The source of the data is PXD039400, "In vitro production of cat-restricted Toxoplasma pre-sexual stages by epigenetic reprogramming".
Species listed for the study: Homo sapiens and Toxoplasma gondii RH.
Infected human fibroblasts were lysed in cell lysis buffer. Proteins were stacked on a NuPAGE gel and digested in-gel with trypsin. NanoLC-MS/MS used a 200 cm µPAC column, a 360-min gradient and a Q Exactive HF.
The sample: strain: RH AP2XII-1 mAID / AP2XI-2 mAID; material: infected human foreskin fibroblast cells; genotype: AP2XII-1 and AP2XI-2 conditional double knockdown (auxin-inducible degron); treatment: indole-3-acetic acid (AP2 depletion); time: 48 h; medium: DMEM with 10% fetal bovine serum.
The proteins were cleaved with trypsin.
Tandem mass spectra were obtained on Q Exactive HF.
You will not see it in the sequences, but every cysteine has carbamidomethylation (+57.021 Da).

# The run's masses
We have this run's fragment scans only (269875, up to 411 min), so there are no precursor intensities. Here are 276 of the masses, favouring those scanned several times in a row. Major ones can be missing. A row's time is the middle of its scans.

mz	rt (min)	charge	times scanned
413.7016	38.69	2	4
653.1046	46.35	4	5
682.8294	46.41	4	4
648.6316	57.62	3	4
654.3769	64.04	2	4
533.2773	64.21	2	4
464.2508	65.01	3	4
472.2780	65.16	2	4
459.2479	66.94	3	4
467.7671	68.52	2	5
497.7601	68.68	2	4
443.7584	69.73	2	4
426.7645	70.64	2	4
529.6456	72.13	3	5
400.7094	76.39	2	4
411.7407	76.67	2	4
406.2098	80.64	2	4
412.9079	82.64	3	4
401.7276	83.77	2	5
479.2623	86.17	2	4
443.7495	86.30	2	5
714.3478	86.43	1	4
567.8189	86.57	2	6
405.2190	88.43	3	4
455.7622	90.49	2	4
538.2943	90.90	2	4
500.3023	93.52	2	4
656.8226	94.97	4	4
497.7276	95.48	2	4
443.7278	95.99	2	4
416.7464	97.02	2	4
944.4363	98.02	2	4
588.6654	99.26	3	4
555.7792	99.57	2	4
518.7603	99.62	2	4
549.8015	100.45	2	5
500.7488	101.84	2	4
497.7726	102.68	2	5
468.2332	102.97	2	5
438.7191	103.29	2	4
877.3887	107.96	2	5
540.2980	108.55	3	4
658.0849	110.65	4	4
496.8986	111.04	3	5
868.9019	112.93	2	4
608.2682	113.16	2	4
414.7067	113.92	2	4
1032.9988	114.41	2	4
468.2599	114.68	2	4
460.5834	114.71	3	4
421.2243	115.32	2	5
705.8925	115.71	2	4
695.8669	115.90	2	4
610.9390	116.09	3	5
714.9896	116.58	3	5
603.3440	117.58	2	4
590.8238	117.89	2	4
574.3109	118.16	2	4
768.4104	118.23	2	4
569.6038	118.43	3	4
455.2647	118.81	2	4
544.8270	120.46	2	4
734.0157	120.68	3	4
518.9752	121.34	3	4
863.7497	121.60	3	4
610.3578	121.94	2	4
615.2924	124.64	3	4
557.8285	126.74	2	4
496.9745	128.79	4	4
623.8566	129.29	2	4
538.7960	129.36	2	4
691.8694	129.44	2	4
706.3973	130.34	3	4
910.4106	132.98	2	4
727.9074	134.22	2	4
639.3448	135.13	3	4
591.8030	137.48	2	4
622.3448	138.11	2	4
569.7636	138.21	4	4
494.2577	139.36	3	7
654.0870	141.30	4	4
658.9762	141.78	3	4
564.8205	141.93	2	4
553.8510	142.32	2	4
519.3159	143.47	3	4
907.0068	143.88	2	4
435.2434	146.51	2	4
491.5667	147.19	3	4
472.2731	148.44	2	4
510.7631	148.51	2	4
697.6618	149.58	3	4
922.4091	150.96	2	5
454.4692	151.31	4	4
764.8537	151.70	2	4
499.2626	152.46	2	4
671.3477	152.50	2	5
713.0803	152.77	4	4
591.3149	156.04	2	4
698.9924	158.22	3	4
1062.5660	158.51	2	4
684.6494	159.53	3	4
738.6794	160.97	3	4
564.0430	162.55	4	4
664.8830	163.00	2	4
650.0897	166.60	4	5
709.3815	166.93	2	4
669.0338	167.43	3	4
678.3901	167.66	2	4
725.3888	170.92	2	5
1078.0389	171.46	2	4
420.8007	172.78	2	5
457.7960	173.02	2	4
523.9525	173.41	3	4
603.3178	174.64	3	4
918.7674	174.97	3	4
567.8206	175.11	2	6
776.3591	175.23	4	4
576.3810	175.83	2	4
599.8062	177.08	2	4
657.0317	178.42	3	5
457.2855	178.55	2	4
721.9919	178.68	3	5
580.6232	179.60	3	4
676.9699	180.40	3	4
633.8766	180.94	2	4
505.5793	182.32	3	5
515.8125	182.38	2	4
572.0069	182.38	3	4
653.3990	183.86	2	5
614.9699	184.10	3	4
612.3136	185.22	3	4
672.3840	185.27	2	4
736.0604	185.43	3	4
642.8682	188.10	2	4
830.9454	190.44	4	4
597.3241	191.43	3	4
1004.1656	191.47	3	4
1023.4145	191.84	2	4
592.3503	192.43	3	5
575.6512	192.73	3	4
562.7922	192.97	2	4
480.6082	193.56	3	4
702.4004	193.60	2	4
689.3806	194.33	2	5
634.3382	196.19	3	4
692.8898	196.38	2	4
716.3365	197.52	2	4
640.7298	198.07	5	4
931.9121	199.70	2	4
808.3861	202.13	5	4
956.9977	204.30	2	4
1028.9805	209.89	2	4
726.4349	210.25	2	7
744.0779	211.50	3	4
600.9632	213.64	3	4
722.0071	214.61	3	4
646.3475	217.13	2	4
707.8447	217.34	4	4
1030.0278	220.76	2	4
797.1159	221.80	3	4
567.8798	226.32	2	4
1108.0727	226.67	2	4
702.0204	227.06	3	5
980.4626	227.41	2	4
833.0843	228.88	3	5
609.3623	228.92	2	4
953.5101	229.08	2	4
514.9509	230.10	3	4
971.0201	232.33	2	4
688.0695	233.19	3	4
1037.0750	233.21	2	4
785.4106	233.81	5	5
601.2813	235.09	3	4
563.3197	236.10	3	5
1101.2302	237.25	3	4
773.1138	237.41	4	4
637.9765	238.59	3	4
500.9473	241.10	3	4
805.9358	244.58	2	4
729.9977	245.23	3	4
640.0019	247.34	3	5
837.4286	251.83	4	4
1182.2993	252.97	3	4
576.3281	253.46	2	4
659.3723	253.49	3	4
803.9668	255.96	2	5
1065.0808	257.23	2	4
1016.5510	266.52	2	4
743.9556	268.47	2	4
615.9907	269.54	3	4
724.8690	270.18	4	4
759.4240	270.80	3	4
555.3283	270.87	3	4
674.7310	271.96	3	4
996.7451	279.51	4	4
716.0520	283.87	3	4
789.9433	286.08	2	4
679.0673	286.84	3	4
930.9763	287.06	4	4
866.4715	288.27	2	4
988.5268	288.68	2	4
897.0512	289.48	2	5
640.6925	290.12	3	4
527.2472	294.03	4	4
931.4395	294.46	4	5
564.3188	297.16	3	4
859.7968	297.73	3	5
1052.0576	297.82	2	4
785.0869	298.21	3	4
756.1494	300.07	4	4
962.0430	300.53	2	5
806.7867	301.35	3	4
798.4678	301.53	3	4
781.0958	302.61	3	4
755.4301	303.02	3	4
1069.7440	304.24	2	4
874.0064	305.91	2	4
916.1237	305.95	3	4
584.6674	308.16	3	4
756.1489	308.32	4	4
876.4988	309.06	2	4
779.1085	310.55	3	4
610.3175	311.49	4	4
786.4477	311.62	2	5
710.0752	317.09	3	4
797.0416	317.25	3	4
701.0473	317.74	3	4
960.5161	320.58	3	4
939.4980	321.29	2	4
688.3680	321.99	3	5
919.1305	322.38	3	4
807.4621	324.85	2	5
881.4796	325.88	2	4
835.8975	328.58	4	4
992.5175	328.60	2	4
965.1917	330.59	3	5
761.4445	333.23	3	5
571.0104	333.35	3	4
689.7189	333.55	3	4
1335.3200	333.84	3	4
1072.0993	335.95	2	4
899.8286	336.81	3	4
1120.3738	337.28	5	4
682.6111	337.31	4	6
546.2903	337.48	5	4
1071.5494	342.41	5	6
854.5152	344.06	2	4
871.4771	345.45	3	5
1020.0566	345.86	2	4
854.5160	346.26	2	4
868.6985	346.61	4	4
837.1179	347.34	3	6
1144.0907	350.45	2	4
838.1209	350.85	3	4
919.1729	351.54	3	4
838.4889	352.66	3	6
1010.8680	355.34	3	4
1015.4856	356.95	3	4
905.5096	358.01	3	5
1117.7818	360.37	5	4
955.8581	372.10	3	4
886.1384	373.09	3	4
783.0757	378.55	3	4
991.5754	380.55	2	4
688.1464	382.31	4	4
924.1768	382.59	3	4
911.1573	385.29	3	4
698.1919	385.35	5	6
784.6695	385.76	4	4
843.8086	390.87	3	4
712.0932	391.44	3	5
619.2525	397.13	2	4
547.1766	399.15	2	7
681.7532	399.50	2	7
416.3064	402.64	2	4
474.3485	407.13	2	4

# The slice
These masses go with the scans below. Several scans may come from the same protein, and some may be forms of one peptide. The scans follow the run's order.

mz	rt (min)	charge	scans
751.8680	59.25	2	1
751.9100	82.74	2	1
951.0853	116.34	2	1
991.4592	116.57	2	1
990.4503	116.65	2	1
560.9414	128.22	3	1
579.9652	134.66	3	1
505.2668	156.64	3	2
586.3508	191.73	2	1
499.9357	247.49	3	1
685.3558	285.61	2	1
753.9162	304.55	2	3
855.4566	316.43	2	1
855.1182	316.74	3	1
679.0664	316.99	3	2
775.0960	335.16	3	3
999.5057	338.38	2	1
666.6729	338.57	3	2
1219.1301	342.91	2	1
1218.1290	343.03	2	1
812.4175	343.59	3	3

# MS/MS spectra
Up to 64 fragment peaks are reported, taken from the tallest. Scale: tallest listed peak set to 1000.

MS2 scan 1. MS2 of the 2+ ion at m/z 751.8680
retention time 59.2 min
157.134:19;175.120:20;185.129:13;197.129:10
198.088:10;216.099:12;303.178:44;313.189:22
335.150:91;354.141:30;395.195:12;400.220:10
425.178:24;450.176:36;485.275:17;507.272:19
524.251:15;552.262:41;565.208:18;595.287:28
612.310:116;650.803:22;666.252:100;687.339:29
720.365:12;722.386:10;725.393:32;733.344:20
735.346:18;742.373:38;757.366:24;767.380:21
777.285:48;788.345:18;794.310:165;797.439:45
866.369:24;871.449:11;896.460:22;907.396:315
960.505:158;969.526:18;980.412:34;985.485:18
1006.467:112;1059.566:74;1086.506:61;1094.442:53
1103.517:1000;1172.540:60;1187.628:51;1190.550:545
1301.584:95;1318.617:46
Fragment annotation: 175.120 -> y1 +R, 335.150 -> y2 +C, 450.176 -> y3 +D, 565.208 -> y4 +D, 666.252 -> y5 +T, 794.310 -> y6 +Q, 907.396 -> y7 +L, 1006.467 -> y8 +V, 1103.517 -> y9 +P, 552.262 -> y9(2+), 1190.550 -> y10 +S, 1318.617 -> y11 +Q, 185.129 -> b2 +AL, 313.189 -> b3 +Q, 400.220 -> b4 +S, 777.285 -> y6-NH3, 1172.540 -> y10-H2O, 1301.584 -> y11-NH3, 650.803 -> y11-H2O(2+), 157.134 -> a2, 197.129 -> int. PV, 198.088 -> int. QS-H2O, 216.099 -> int. QS
Peptide: ALQSPVLQTDDCR - almost certain, 99%

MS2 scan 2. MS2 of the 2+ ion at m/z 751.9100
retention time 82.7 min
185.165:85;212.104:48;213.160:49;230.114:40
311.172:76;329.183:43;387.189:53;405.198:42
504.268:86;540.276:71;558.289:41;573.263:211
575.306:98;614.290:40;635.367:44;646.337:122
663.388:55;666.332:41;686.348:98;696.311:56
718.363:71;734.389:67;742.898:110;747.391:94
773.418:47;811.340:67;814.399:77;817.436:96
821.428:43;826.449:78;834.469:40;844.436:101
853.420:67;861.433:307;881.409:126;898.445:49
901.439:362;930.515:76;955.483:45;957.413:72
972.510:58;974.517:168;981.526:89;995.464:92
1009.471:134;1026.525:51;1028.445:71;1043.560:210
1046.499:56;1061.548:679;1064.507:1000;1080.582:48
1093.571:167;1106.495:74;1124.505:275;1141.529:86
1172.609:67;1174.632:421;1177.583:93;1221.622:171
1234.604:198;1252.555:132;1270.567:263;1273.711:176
Fragment annotation: 405.198 -> y3 +EEK, 504.268 -> y4 +V, 575.306 -> y5 +A, 646.337 -> y6 +A, 747.391 -> y7 +T, 861.433 -> y8 +N, 974.517 -> y9 +I, 1061.548 -> y10 +S, 1174.632 -> y11 +I, 1273.711 -> y12 +V, 230.114 -> b2 +QT, 329.183 -> b3 +V, 387.189 -> y3-H2O, 212.104 -> b2-H2O, 311.172 -> b3-H2O, 742.898 -> prec-H2O(2+)
Peptide: QTVISINTAAVEEK - almost certain, 99%
Probable second peptide in the scan: LGPGIYSQIPEGDR (2+), giving 573.263 -> y5, 686.348 -> y6, 901.439 -> y8, 1064.507 -> y9, 1177.583 -> y10, 1234.604 -> y11

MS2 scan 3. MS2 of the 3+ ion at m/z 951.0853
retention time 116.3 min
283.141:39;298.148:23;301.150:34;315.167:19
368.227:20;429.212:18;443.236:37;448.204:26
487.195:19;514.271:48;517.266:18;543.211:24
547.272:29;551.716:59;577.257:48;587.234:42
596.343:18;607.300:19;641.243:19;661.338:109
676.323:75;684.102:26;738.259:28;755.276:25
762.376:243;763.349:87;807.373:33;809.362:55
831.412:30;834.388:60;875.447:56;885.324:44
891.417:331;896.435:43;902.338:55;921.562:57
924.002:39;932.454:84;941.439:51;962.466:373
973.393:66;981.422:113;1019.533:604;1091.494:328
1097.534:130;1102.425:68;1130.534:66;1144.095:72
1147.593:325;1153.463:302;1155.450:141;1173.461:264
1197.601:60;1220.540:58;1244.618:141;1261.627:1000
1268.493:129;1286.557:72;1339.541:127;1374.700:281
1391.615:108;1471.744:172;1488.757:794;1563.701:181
Fragment annotation: 577.257 -> y5, 676.323 -> y6 +V, 763.349 -> y7 +S, 834.388 -> y8 +A, 891.417 -> y9 +G, 962.466 -> y10 +A, 1091.494 -> y11 +E, 1220.540 -> y12 +E, 1391.615 -> y14 +GN, 1563.701 -> y16 +AT, 755.276 -> b6, 902.338 -> b7 +F, 973.393 -> b8 +A, 487.195 -> b8(2+), 1102.425 -> b9 +E, 551.716 -> b9(2+), 1173.461 -> b10 +A, 587.234 -> b10(2+), 1286.557 -> b11 +I, 738.259 -> b6-NH3, 885.324 -> b7-NH3, 1155.450 -> b10-H2O, 315.167 -> int. GASV
Peptide: QHVDCDFAEAIATGNEEAGASVSEEGR at M+2 - almost certain, 99%

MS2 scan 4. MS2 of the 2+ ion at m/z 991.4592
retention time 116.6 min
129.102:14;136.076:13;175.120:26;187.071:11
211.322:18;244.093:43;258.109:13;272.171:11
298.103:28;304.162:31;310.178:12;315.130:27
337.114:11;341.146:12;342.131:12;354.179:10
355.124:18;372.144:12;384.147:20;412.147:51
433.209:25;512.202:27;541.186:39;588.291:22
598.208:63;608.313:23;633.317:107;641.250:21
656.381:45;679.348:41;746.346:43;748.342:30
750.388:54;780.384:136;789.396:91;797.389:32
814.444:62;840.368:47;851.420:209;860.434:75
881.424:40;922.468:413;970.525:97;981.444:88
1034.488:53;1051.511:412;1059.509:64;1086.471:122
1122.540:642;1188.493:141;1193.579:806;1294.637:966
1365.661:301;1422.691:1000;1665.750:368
Fragment annotation: 175.120 -> y1 +R, 304.162 -> y2 +E, 433.209 -> y3 +E, 633.317 -> y5 +SL, 780.384 -> y6 +F, 851.420 -> y7 +A, 922.468 -> y8 +A, 1051.511 -> y9 +E, 1122.540 -> y10 +A, 1193.579 -> y11 +A, 1294.637 -> y12 +T, 1365.661 -> y13 +A, 1422.691 -> y14 +G, 1665.750 -> y17 +GGE, 244.093 -> b2 +QD, 315.130 -> b3 +A, 372.144 -> b4 +G, 1034.488 -> y9-NH3, 588.291 -> y11-H2O(2+), 298.103 -> b3-NH3, 355.124 -> b4-NH3, 412.147 -> b5-NH3, 541.186 -> b6-NH3, 598.208 -> b7-NH3, 981.444 -> prec-H2O(2+), 187.071 -> int. DA, 258.109 -> int. EGA
Peptide: QDAGGEGATAAEAAFSLEER at M+2 - almost certain, 99%

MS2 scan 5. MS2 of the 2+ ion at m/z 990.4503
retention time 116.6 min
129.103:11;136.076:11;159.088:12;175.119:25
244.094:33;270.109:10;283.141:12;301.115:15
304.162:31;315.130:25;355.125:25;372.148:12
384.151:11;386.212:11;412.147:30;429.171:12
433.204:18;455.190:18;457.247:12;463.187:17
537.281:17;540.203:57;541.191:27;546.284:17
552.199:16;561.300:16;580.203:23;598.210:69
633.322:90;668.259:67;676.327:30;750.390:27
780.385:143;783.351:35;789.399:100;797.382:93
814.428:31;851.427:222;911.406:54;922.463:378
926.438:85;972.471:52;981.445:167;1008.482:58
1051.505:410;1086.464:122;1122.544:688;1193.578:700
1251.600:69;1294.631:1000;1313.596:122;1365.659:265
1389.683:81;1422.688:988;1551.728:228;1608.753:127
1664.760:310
Fragment annotation: 175.119 -> y1 +R, 304.162 -> y2 +E, 433.204 -> y3 +E, 546.284 -> y4 +L, 633.322 -> y5 +S, 780.385 -> y6 +F, 851.427 -> y7 +A, 922.463 -> y8 +A, 1051.505 -> y9 +E, 1122.544 -> y10 +A, 1193.578 -> y11 +A, 1294.631 -> y12 +T, 1365.659 -> y13 +A, 1422.688 -> y14 +G, 1551.728 -> y15 +E, 1608.753 -> y16 +G, 244.094 -> b2 +QD, 315.130 -> b3 +A, 372.148 -> b4 +G, 429.171 -> b5 +G, 355.125 -> b4-NH3, 412.147 -> b5-NH3, 540.203 -> b6-H2O, 541.191 -> b6-NH3, 598.210 -> b7-NH3, 668.259 -> b8-H2O, 981.445 -> prec-H2O(2+), 301.115 -> int. DAGG
Peptide: QDAGGEGATAAEAAFSLEER - almost certain, 99%

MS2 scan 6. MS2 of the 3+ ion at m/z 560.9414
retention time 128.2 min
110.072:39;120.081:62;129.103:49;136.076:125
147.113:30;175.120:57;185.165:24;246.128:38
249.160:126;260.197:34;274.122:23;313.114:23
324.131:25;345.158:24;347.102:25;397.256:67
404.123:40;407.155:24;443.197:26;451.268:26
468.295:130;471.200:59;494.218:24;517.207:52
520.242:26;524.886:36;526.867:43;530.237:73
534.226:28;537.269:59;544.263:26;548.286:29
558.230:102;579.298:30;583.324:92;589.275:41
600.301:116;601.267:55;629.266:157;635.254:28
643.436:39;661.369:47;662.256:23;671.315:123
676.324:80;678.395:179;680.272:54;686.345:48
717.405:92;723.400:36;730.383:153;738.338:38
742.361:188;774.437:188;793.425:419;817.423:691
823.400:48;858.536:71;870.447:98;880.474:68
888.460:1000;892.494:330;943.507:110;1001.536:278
Fragment annotation: 147.113 -> y1 +K, 260.197 -> y2 +L, 397.256 -> y3 +H, 468.295 -> y4 +A, 583.324 -> y5 +D, 817.423 -> y7 +SF, 888.460 -> y8 +A, 1001.536 -> y9 +L, 520.242 -> b5, 680.272 -> b6 +C, 129.103 -> y1-H2O, 451.268 -> y4-NH3, 870.447 -> y8-H2O, 662.256 -> b6-H2O, 249.160 -> a2, 246.128 -> int. CL-CO, 274.122 -> int. CL, 324.131 -> int. DAH, 345.158 -> int. CLA, 347.102 -> int. GEC, 404.123 -> int. GGEC, 407.155 -> int. YGGE, 471.200 -> int. FDAH, 110.072 -> immonium H, 120.081 -> immonium F, 136.076 -> immonium Y
Peptide: LYGGECLASFDAHLK - almost certain, 99%

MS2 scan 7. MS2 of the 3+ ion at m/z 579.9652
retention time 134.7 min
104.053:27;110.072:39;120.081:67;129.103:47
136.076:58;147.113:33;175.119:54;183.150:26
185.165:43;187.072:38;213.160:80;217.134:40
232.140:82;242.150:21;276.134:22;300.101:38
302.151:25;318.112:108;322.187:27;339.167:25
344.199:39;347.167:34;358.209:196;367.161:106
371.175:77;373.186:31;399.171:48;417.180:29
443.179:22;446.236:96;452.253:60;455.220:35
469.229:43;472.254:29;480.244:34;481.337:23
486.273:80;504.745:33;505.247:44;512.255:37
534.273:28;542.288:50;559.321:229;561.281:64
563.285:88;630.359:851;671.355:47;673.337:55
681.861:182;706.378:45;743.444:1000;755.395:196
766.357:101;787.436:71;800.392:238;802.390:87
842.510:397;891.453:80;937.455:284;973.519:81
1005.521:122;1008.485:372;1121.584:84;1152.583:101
Fragment annotation: 147.113 -> y1 +K, 358.209 -> y4 +PGG, 472.254 -> y5 +N, 671.355 -> y7 +QA, 800.392 -> y8 +E, 937.455 -> y9 +H, 469.229 -> y9(2+), 1008.485 -> y10 +A, 504.745 -> y10(2+), 1121.584 -> y11 +L, 561.281 -> y11(2+), 681.861 -> y14(2+) +GAL, 755.395 -> y15(2+) +F, 534.273 -> b10(2+), 129.103 -> y1-H2O, 455.220 -> y5-NH3, 242.150 -> int. GAL, 276.134 -> int. FGA, 302.151 -> int. PFG, 322.187 -> int. LAH, 373.186 -> int. PFGA, 486.273 -> int. PFGAL, 104.053 -> immonium M, 110.072 -> immonium H, 120.081 -> immonium F
Peptide: MPFGALLAHEQANPGGK - almost certain, 99%
Probable second peptide in the scan: EGMVIALVDGR (2+), giving 175.119 -> y1, 187.072 -> b2, 232.140 -> y2, 318.112 -> b3, 347.167 -> y3, 417.180 -> b4, 446.236 -> y4, 559.321 -> y5, 630.359 -> y6, 743.444 -> y7, 842.510 -> y8

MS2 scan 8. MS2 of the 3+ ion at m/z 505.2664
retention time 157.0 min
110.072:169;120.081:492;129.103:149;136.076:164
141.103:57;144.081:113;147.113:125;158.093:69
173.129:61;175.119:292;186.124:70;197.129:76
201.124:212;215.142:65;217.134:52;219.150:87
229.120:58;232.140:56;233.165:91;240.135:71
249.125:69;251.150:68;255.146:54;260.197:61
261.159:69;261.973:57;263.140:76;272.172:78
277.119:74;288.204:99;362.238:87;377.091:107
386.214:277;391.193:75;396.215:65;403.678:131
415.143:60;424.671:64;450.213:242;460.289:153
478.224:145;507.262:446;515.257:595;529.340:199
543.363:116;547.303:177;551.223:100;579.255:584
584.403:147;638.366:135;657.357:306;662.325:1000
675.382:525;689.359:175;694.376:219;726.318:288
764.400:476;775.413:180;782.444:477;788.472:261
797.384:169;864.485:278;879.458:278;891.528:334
Fragment annotation: 175.119 -> y1 +R, 232.140 -> y2 +G, 450.213 -> y4 +AM[Oxidation], 579.255 -> y5 +E, 726.318 -> y6 +F, 460.289 -> b4, 675.382 -> b6 +SQ, 788.472 -> b7 +I, 158.093 -> y1-NH3, 386.214 -> y4-CH4SO, 515.257 -> y5-CH4SO, 662.325 -> y6-CH4SO, 775.413 -> y7-CH4SO, 120.081 -> immonium F
Peptide: KAFLSQIFEAM[Oxidation]GR - almost certain, 99%

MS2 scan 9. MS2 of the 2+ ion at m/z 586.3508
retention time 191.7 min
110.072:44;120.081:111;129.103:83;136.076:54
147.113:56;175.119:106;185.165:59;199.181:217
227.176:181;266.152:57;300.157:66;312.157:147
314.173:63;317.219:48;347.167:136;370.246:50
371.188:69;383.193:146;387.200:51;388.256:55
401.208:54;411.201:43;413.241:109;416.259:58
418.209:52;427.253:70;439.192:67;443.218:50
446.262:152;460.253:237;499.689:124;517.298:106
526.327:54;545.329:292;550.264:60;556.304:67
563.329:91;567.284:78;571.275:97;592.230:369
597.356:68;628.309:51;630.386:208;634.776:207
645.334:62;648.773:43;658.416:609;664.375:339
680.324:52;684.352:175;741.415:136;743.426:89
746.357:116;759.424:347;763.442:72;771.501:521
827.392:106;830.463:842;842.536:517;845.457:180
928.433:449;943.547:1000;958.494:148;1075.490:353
Fragment annotation: 147.113 -> y1 +K, 317.219 -> y3 +AV, 446.262 -> y4 +E, 545.329 -> y5 +V, 658.416 -> y6 +L, 771.501 -> y7 +L, 842.536 -> y8 +A, 401.208 -> b4, 129.103 -> y1-H2O, 312.157 -> b3-H2O, 383.193 -> b4-H2O, 300.157 -> int. VEA, 413.241 -> int. LVEA
Peptide: ESLALLVEAVK - almost certain, 99%
Probable second peptide in the scan: ILLAELEQLK (2+), giving 227.176 -> b2, 388.256 -> y3, 517.298 -> y4, 630.386 -> y5, 759.424 -> y6, 830.463 -> y7, 943.547 -> y8

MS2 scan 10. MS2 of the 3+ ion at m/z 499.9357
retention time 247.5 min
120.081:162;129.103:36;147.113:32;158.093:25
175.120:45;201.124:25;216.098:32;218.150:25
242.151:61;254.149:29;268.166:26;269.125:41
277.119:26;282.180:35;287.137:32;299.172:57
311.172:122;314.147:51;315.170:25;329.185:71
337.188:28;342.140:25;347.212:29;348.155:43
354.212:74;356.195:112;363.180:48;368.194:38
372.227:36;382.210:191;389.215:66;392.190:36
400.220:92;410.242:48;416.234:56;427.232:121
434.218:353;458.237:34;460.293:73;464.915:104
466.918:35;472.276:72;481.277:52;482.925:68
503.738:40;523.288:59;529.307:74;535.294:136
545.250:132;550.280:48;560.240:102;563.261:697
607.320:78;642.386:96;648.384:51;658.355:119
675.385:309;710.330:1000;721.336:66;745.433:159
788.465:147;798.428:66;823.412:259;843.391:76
Against scan 8, the neutral mass is about 15.99 Da lighter. Shared peaks include that scan's b4, b6, b7 and y1. Moved by the same mass: that scan's y4 to 434.218, y5 to 563.261, y6 to 710.330.
Fragment annotation: 175.120 -> y1 +R, 363.180 -> y3 +MG, 434.218 -> y4 +A, 563.261 -> y5 +E, 710.330 -> y6 +F, 823.412 -> y7 +I, 347.212 -> b3 +KAF, 460.293 -> b4 +L, 675.385 -> b6 +SQ, 788.465 -> b7 +I, 158.093 -> y1-NH3, 545.250 -> y5-H2O, 529.307 -> b5-H2O, 658.355 -> b6-NH3, 329.185 -> b6-H2O(2+), 201.124 -> int. LS, 216.098 -> int. SQ, 242.151 -> int. QI, 277.119 -> int. FE, 348.155 -> int. FEA, 120.081 -> immonium F
Peptide: KAFLSQIFEAMGR - almost certain, 99%

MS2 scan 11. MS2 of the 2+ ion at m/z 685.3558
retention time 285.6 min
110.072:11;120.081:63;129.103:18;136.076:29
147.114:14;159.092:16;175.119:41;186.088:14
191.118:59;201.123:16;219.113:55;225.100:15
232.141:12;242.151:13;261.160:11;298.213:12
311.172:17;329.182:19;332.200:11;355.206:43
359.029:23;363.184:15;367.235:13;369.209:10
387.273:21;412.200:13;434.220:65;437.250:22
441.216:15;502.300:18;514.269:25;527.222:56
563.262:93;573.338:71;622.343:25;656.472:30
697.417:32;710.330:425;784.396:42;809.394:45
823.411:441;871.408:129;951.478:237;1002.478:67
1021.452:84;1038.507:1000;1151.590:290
Compared with scan 10, this peptide measures about 128.09 Da lighter. Recurring here: scan 10's y1, y3, y4, y5, y6 and y7. Shifted by that mass: scan 10's b4 to 332.200 (b3 here).
Fragment annotation: 175.119 -> y1 +R, 232.141 -> y2 +G, 363.184 -> y3 +M, 434.220 -> y4 +A, 563.262 -> y5 +E, 710.330 -> y6 +F, 823.411 -> y7 +I, 951.478 -> y8 +Q, 1038.507 -> y9 +S, 1151.590 -> y10 +L, 219.113 -> b2 +AF, 332.200 -> b3 +L, 191.118 -> a2, 201.123 -> int. LS, 242.151 -> int. QI, 261.160 -> int. FL, 311.172 -> int. LSQ-H2O, 329.182 -> int. LSQ, 120.081 -> immonium F
Peptide: AFLSQIFEAMGR - almost certain, 99%

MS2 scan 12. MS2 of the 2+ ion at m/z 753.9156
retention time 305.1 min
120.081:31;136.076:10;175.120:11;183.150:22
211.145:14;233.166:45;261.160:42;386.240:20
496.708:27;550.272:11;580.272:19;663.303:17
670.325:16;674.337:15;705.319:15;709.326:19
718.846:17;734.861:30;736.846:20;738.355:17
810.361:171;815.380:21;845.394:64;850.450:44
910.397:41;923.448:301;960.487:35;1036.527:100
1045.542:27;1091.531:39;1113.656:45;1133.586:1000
Fragment annotation: 175.120 -> y1 +R, 580.272 -> y4 +EFE, 709.326 -> y5 +E, 810.361 -> y6 +T, 923.448 -> y7 +L, 1036.527 -> y8 +I, 1133.586 -> y9 +P, 261.160 -> b2 +FL, 233.166 -> a2, 183.150 -> int. IP-CO, 211.145 -> int. IP, 120.081 -> immonium F
Peptide: FLIPILTEEFER - almost certain, 99%

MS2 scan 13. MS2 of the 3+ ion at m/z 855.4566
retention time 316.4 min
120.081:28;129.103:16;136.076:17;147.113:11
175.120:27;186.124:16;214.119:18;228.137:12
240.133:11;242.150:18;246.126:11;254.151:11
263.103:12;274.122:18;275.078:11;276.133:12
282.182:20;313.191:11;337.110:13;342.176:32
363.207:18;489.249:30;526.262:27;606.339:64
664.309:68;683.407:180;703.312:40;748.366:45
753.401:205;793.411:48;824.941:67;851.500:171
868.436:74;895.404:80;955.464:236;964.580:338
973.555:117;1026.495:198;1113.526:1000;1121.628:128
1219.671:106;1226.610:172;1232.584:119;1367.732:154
Fragment annotation: 175.120 -> y1 +R, 606.339 -> y5, 753.401 -> y6 +F, 868.436 -> y7 +D, 955.464 -> y8 +S, 1026.495 -> y9 +A, 1113.526 -> y10 +S, 1226.610 -> y11 +L, 683.407 -> b7, 851.500 -> b9 +PA, 964.580 -> b10 +I, 240.133 -> b2-H2O, 186.124 -> int. VN-CO, 214.119 -> int. VN, 242.150 -> int. ALG, 246.126 -> int. CL-CO, 263.103 -> int. DF, 274.122 -> int. CL, 275.078 -> int. NC, 276.133 -> int. QF, 282.182 -> int. ALP, 120.081 -> immonium F
Peptide: KEALGALPAIVNCLSASDFGQFVR at M+1 - highly likely, 90%

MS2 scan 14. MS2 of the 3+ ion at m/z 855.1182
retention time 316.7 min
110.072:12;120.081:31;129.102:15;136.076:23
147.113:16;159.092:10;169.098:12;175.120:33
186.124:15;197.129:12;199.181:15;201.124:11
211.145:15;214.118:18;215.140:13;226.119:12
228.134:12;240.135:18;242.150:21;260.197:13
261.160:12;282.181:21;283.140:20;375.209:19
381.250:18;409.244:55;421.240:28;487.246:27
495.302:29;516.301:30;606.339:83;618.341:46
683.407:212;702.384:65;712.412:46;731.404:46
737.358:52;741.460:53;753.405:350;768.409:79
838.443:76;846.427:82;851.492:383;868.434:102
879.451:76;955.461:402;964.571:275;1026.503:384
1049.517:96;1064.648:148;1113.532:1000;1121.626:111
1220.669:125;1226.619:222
Fragment annotation: 175.120 -> y1 +R, 606.339 -> y5, 753.405 -> y6 +F, 868.434 -> y7 +D, 955.461 -> y8 +S, 1026.503 -> y9 +A, 1113.532 -> y10 +S, 1226.619 -> y11 +L, 683.407 -> b7, 851.492 -> b9 +PA, 964.571 -> b10 +I, 240.135 -> b2-H2O, 169.098 -> int. PA, 186.124 -> int. VN-CO, 201.124 -> int. LS, 211.145 -> int. LP, 214.118 -> int. VN, 242.150 -> int. ALG, 282.181 -> int. ALP, 381.250 -> int. PAIV, 120.081 -> immonium F
Peptide: KEALGALPAIVNCLSASDFGQFVR - highly likely, 90%

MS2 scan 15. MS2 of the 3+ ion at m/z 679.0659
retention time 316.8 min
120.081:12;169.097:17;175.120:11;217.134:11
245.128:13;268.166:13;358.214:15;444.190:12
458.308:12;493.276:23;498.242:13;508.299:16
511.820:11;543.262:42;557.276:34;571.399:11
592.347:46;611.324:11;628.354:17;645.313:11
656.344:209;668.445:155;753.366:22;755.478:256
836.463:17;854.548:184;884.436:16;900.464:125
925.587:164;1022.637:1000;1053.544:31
Fragment annotation: 175.120 -> y1 +R, 458.308 -> y4 +VLA, 571.399 -> y5 +I, 668.445 -> y6 +P, 755.478 -> y7 +S, 854.548 -> y8 +V, 925.587 -> y9 +A, 1022.637 -> y10 +P, 511.820 -> y10(2+), 543.262 -> b6, 656.344 -> b7 +L, 900.464 -> b9 +PF, 592.347 -> b7-CH4SO, 836.463 -> b9-CH4SO, 628.354 -> a7, 169.097 -> int. PA, 217.134 -> int. PF-CO, 245.128 -> int. PF, 268.166 -> int. PAV, 358.214 -> int. LPF, 120.081 -> immonium F
Peptide: VM[Oxidation]GPAALPFLPAVSPIVLAR - almost certain, 99%

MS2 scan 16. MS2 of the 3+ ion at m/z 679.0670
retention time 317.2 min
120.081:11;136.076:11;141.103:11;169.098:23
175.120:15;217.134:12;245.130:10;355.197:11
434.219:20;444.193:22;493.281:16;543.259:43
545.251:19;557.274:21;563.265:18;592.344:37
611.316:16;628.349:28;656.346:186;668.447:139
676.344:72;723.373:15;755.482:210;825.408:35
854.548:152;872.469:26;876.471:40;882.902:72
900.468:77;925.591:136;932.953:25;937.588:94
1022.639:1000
Same precursor as scan 15 and at about the same time. Shared peaks include that scan's b7, b9, y1, y6, y7, y8, y9 and y10.
Fragment annotation: 175.120 -> y1 +R, 668.447 -> y6, 755.482 -> y7 +S, 854.548 -> y8 +V, 925.591 -> y9 +A, 1022.639 -> y10 +P, 543.259 -> b6, 656.346 -> b7 +L, 900.468 -> b9 +PF, 592.344 -> b7-CH4SO, 628.349 -> a7, 872.469 -> a9, 141.103 -> int. PA-CO, 169.098 -> int. PA, 217.134 -> int. PF-CO, 245.130 -> int. PF, 355.197 -> int. PAVS, 120.081 -> immonium F
Peptide: VM[Oxidation]GPAALPFLPAVSPIVLAR - highly likely, 90%

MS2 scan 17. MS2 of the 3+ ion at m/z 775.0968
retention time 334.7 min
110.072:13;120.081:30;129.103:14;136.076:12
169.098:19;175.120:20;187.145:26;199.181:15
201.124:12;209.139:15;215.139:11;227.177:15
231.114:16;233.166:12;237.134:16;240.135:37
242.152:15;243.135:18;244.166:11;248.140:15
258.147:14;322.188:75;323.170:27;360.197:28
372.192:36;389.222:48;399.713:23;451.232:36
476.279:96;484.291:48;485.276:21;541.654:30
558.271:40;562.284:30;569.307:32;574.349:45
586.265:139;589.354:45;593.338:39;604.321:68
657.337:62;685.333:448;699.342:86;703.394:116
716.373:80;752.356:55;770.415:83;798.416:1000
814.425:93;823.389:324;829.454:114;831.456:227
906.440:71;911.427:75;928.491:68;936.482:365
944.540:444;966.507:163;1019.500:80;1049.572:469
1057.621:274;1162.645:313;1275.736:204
Fragment annotation: 476.279 -> y4, 589.354 -> y5 +L, 703.394 -> y6 +N, 831.456 -> y7 +Q, 944.540 -> y8 +L, 1057.621 -> y9 +L, 593.338 -> y10(2+) +Q, 237.134 -> b2 +HV, 586.265 -> b5 +SDF, 685.333 -> b6 +V, 798.416 -> b7 +L, 399.713 -> b7(2+), 966.507 -> b9 +PA, 129.103 -> y1-H2O, 258.147 -> y2-H2O, 814.425 -> y7-NH3, 209.139 -> a2, 558.271 -> a5, 657.337 -> a6, 770.415 -> a7, 169.098 -> int. PA, 199.181 -> int. LL-CO, 201.124 -> int. LS, 215.139 -> int. LE-CO, 227.177 -> int. LL, 240.135 -> int. PAA, 243.135 -> int. LE, 110.072 -> immonium H, 120.081 -> immonium F
Peptide: HVSDFVLPAATQLLQNLSLEK - almost certain, 99%
Probable second peptide in the scan: QFLLLLASVEDFR (2+), giving 175.120 -> y1, 322.188 -> y2, 752.356 -> y6, 823.389 -> y7, 936.482 -> y8, 1162.645 -> y10, 1275.736 -> y11

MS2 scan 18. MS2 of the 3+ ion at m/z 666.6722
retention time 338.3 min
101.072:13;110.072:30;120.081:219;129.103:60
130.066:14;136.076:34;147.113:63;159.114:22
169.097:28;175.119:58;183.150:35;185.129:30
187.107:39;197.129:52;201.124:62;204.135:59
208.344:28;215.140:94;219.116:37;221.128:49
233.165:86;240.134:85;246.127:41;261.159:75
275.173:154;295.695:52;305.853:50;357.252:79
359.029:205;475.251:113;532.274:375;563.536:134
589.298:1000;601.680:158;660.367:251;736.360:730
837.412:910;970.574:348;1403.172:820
Fragment annotation: 147.113 -> y1 +K, 204.135 -> y2 +G, 275.173 -> y3 +A, 475.251 -> y5 +AE, 532.274 -> y6 +G, 589.298 -> y7 +G, 736.360 -> y8 +F, 837.412 -> y9 +T, 187.107 -> b2 +VS, 129.103 -> y1-H2O, 169.097 -> b2-H2O, 240.134 -> b3-H2O, 159.114 -> a2, 185.129 -> int. AL, 197.129 -> int. IT-H2O, 215.140 -> int. IT, 233.165 -> int. IF-CO, 261.159 -> int. IF, 120.081 -> immonium F
Peptide: VSALCIFADAITFGGAEAGK - highly likely, 90%

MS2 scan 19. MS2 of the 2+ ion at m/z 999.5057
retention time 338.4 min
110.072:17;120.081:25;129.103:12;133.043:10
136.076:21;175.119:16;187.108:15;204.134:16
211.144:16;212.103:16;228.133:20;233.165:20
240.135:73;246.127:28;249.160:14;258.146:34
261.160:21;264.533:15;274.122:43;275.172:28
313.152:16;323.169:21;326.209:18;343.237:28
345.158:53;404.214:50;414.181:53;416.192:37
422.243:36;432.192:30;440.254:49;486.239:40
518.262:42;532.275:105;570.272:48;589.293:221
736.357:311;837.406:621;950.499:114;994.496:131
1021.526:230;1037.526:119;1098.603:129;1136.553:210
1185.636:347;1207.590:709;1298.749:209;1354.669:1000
Same neutral mass as scan 18, in a different charge state and at about the same time. Recurring here: that scan's b2, y2, y3, y6, y7, y8 and y9.
Fragment annotation: 204.134 -> y2 +GK, 275.172 -> y3 +A, 404.214 -> y4 +E, 532.275 -> y6 +GA, 589.293 -> y7 +G, 736.357 -> y8 +F, 837.406 -> y9 +T, 950.499 -> y10 +I, 1021.526 -> y11 +A, 1136.553 -> y12 +D, 1207.590 -> y13 +A, 1354.669 -> y14 +F, 187.108 -> b2 +VS, 258.146 -> b3 +A, 129.103 -> y1-H2O, 240.135 -> b3-H2O, 233.165 -> int. IF-CO, 246.127 -> int. LC-CO, 261.160 -> int. IF, 274.122 -> int. LC, 345.158 -> int. ALC, 432.192 -> int. SALC, 120.081 -> immonium F, 133.043 -> immonium C(cam)
Peptide: VSALCIFADAITFGGAEAGK - almost certain, 99%

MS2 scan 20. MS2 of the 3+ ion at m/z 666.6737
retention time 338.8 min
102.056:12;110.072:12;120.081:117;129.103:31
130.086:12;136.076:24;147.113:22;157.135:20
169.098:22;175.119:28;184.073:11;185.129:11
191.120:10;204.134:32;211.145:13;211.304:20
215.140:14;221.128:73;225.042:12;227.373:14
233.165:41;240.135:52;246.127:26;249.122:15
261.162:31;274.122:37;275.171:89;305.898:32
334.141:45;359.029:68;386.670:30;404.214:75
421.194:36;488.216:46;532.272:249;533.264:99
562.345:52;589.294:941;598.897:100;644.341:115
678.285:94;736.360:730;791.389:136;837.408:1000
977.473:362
Same neutral mass as scan 19, at another charge and at about the same time. The peaks in common include that scan's y2, y3, y4, y6, y7, y8 and y9.
Fragment annotation: 147.113 -> y1 +K, 204.134 -> y2 +G, 275.171 -> y3 +A, 404.214 -> y4 +E, 532.272 -> y6 +GA, 589.294 -> y7 +G, 736.360 -> y8 +F, 837.408 -> y9 +T, 644.341 -> b6, 977.473 -> b9 +FAD, 129.103 -> y1-H2O, 130.086 -> y1-NH3, 169.098 -> b2-H2O, 240.135 -> b3-H2O, 157.135 -> int. AL-CO, 185.129 -> int. AL, 215.140 -> int. IT, 221.128 -> int. TF-CO, 233.165 -> int. IF-CO, 246.127 -> int. LC-CO, 249.122 -> int. TF, 261.162 -> int. IF, 274.122 -> int. LC, 334.141 -> int. FAD, 102.056 -> immonium E, 120.081 -> immonium F
Peptide: VSALCIFADAITFGGAEAGK - almost certain, 99%

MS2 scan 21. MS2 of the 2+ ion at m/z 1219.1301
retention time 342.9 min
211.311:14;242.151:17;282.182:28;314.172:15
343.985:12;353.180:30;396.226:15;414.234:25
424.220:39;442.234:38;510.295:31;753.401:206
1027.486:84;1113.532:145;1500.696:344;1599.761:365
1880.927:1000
Fragment annotation: 753.401 -> y6, 1113.532 -> y10, 1500.696 -> y13 +NCL, 1599.761 -> y14 +V, 1880.927 -> y17 +PAI, 314.172 -> b3 +EAL, 442.234 -> b5 +GA, 353.180 -> b4-H2O, 424.220 -> b5-H2O, 414.234 -> a5, 242.151 -> int. ALG, 282.182 -> int. ALP
Peptide: EALGALPAIVNCLSASDFGQFVR at M+2 - highly likely, 90%

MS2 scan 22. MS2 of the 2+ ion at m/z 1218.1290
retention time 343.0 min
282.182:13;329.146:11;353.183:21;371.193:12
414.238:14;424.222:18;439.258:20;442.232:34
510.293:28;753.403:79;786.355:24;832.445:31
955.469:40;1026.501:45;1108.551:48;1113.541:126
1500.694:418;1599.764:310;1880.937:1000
Relative to scan 14, the neutral mass is about 128.09 Da lighter. Shared peaks include scan 14's y6, y8, y9 and y10.
Fragment annotation: 753.403 -> y6, 955.469 -> y8 +SD, 1026.501 -> y9 +A, 1113.541 -> y10 +S, 1500.694 -> y13 +NCL, 1599.764 -> y14 +V, 1880.937 -> y17 +PAI, 371.193 -> b4, 442.232 -> b5 +A, 353.183 -> b4-H2O, 424.222 -> b5-H2O, 414.238 -> a5, 282.182 -> int. ALP
Peptide: EALGALPAIVNCLSASDFGQFVR - highly likely, 90%

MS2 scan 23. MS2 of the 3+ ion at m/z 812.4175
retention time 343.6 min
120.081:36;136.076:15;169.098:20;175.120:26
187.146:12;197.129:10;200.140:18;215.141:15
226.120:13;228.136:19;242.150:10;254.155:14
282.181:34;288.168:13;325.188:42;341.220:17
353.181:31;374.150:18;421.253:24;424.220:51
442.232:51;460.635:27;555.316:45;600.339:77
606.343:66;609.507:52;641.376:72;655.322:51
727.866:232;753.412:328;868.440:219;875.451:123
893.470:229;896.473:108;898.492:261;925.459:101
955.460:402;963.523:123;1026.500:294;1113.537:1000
The same neutral mass as scan 22, in a different charge state. Shared peaks include scan 22's b5, y6, y8, y9 and y10.
Fragment annotation: 175.120 -> y1 +R, 421.253 -> y3 +FV, 606.343 -> y5 +GQ, 753.412 -> y6 +F, 868.440 -> y7 +D, 955.460 -> y8 +S, 1026.500 -> y9 +A, 1113.537 -> y10 +S, 442.232 -> b5, 555.316 -> b6 +L, 353.181 -> b4-H2O, 424.220 -> b5-H2O, 169.098 -> int. PA, 242.150 -> int. ALG, 282.181 -> int. ALP, 374.150 -> int. VNC, 655.322 -> int. PAIVNC, 120.081 -> immonium F
Peptide: EALGALPAIVNCLSASDFGQFVR - highly likely, 90%

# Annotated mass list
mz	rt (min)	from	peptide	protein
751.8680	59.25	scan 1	ALQSPVLQTDDCR	HEAT repeat-containing protein (B6KR25)
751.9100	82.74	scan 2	QTVISINTAAVEEK	HEAT repeat-containing protein (B6KR25)
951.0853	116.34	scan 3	QHVDCDFAEAIATGNEEAGASVSEEGR at M+2	HEAT repeat-containing protein (B6KR25)
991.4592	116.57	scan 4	QDAGGEGATAAEAAFSLEER at M+2	HEAT repeat-containing protein (B6KR25)
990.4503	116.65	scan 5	QDAGGEGATAAEAAFSLEER	HEAT repeat-containing protein (B6KR25)
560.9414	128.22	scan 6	LYGGECLASFDAHLK	HEAT repeat-containing protein (B6KR25)
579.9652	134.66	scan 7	MPFGALLAHEQANPGGK	HEAT repeat-containing protein (B6KR25)
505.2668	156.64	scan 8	KAFLSQIFEAM[Oxidation]GR	HEAT repeat-containing protein (B6KR25)
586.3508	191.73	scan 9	ESLALLVEAVK	HEAT repeat-containing protein (B6KR25)
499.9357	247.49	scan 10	KAFLSQIFEAMGR	HEAT repeat-containing protein (B6KR25)
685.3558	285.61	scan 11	AFLSQIFEAMGR	HEAT repeat-containing protein (B6KR25)
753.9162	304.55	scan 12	FLIPILTEEFER	HEAT repeat-containing protein (B6KR25)
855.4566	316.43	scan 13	KEALGALPAIVNCLSASDFGQFVR at M+1	HEAT repeat-containing protein (B6KR25)
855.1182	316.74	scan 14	KEALGALPAIVNCLSASDFGQFVR	HEAT repeat-containing protein (B6KR25)
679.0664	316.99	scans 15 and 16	VM[Oxidation]GPAALPFLPAVSPIVLAR	HEAT repeat-containing protein (B6KR25)
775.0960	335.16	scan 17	HVSDFVLPAATQLLQNLSLEK	HEAT repeat-containing protein (B6KR25)
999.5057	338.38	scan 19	VSALCIFADAITFGGAEAGK	HEAT repeat-containing protein (B6KR25)
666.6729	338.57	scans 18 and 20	VSALCIFADAITFGGAEAGK	HEAT repeat-containing protein (B6KR25)
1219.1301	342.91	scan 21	EALGALPAIVNCLSASDFGQFVR at M+2	HEAT repeat-containing protein (B6KR25)
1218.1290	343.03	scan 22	EALGALPAIVNCLSASDFGQFVR	HEAT repeat-containing protein (B6KR25)
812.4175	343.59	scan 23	EALGALPAIVNCLSASDFGQFVR	HEAT repeat-containing protein (B6KR25)

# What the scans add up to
- Scans 1, 2, 3, 4, 5, 6, 7, 8, 9, 10, 11, 12, 13, 14, 15, 16, 17, 18, 19, 20, 21, 22 and 23: 15 peptides of HEAT repeat-containing protein (BN1205_106360, B6KR25, Toxoplasma gondii). These scans cover residues 652-671, 674-700, 713-726, 769-792, 796-806, 812-832, 848-892, 934-985 and 1046-1058 of its 1173 residues.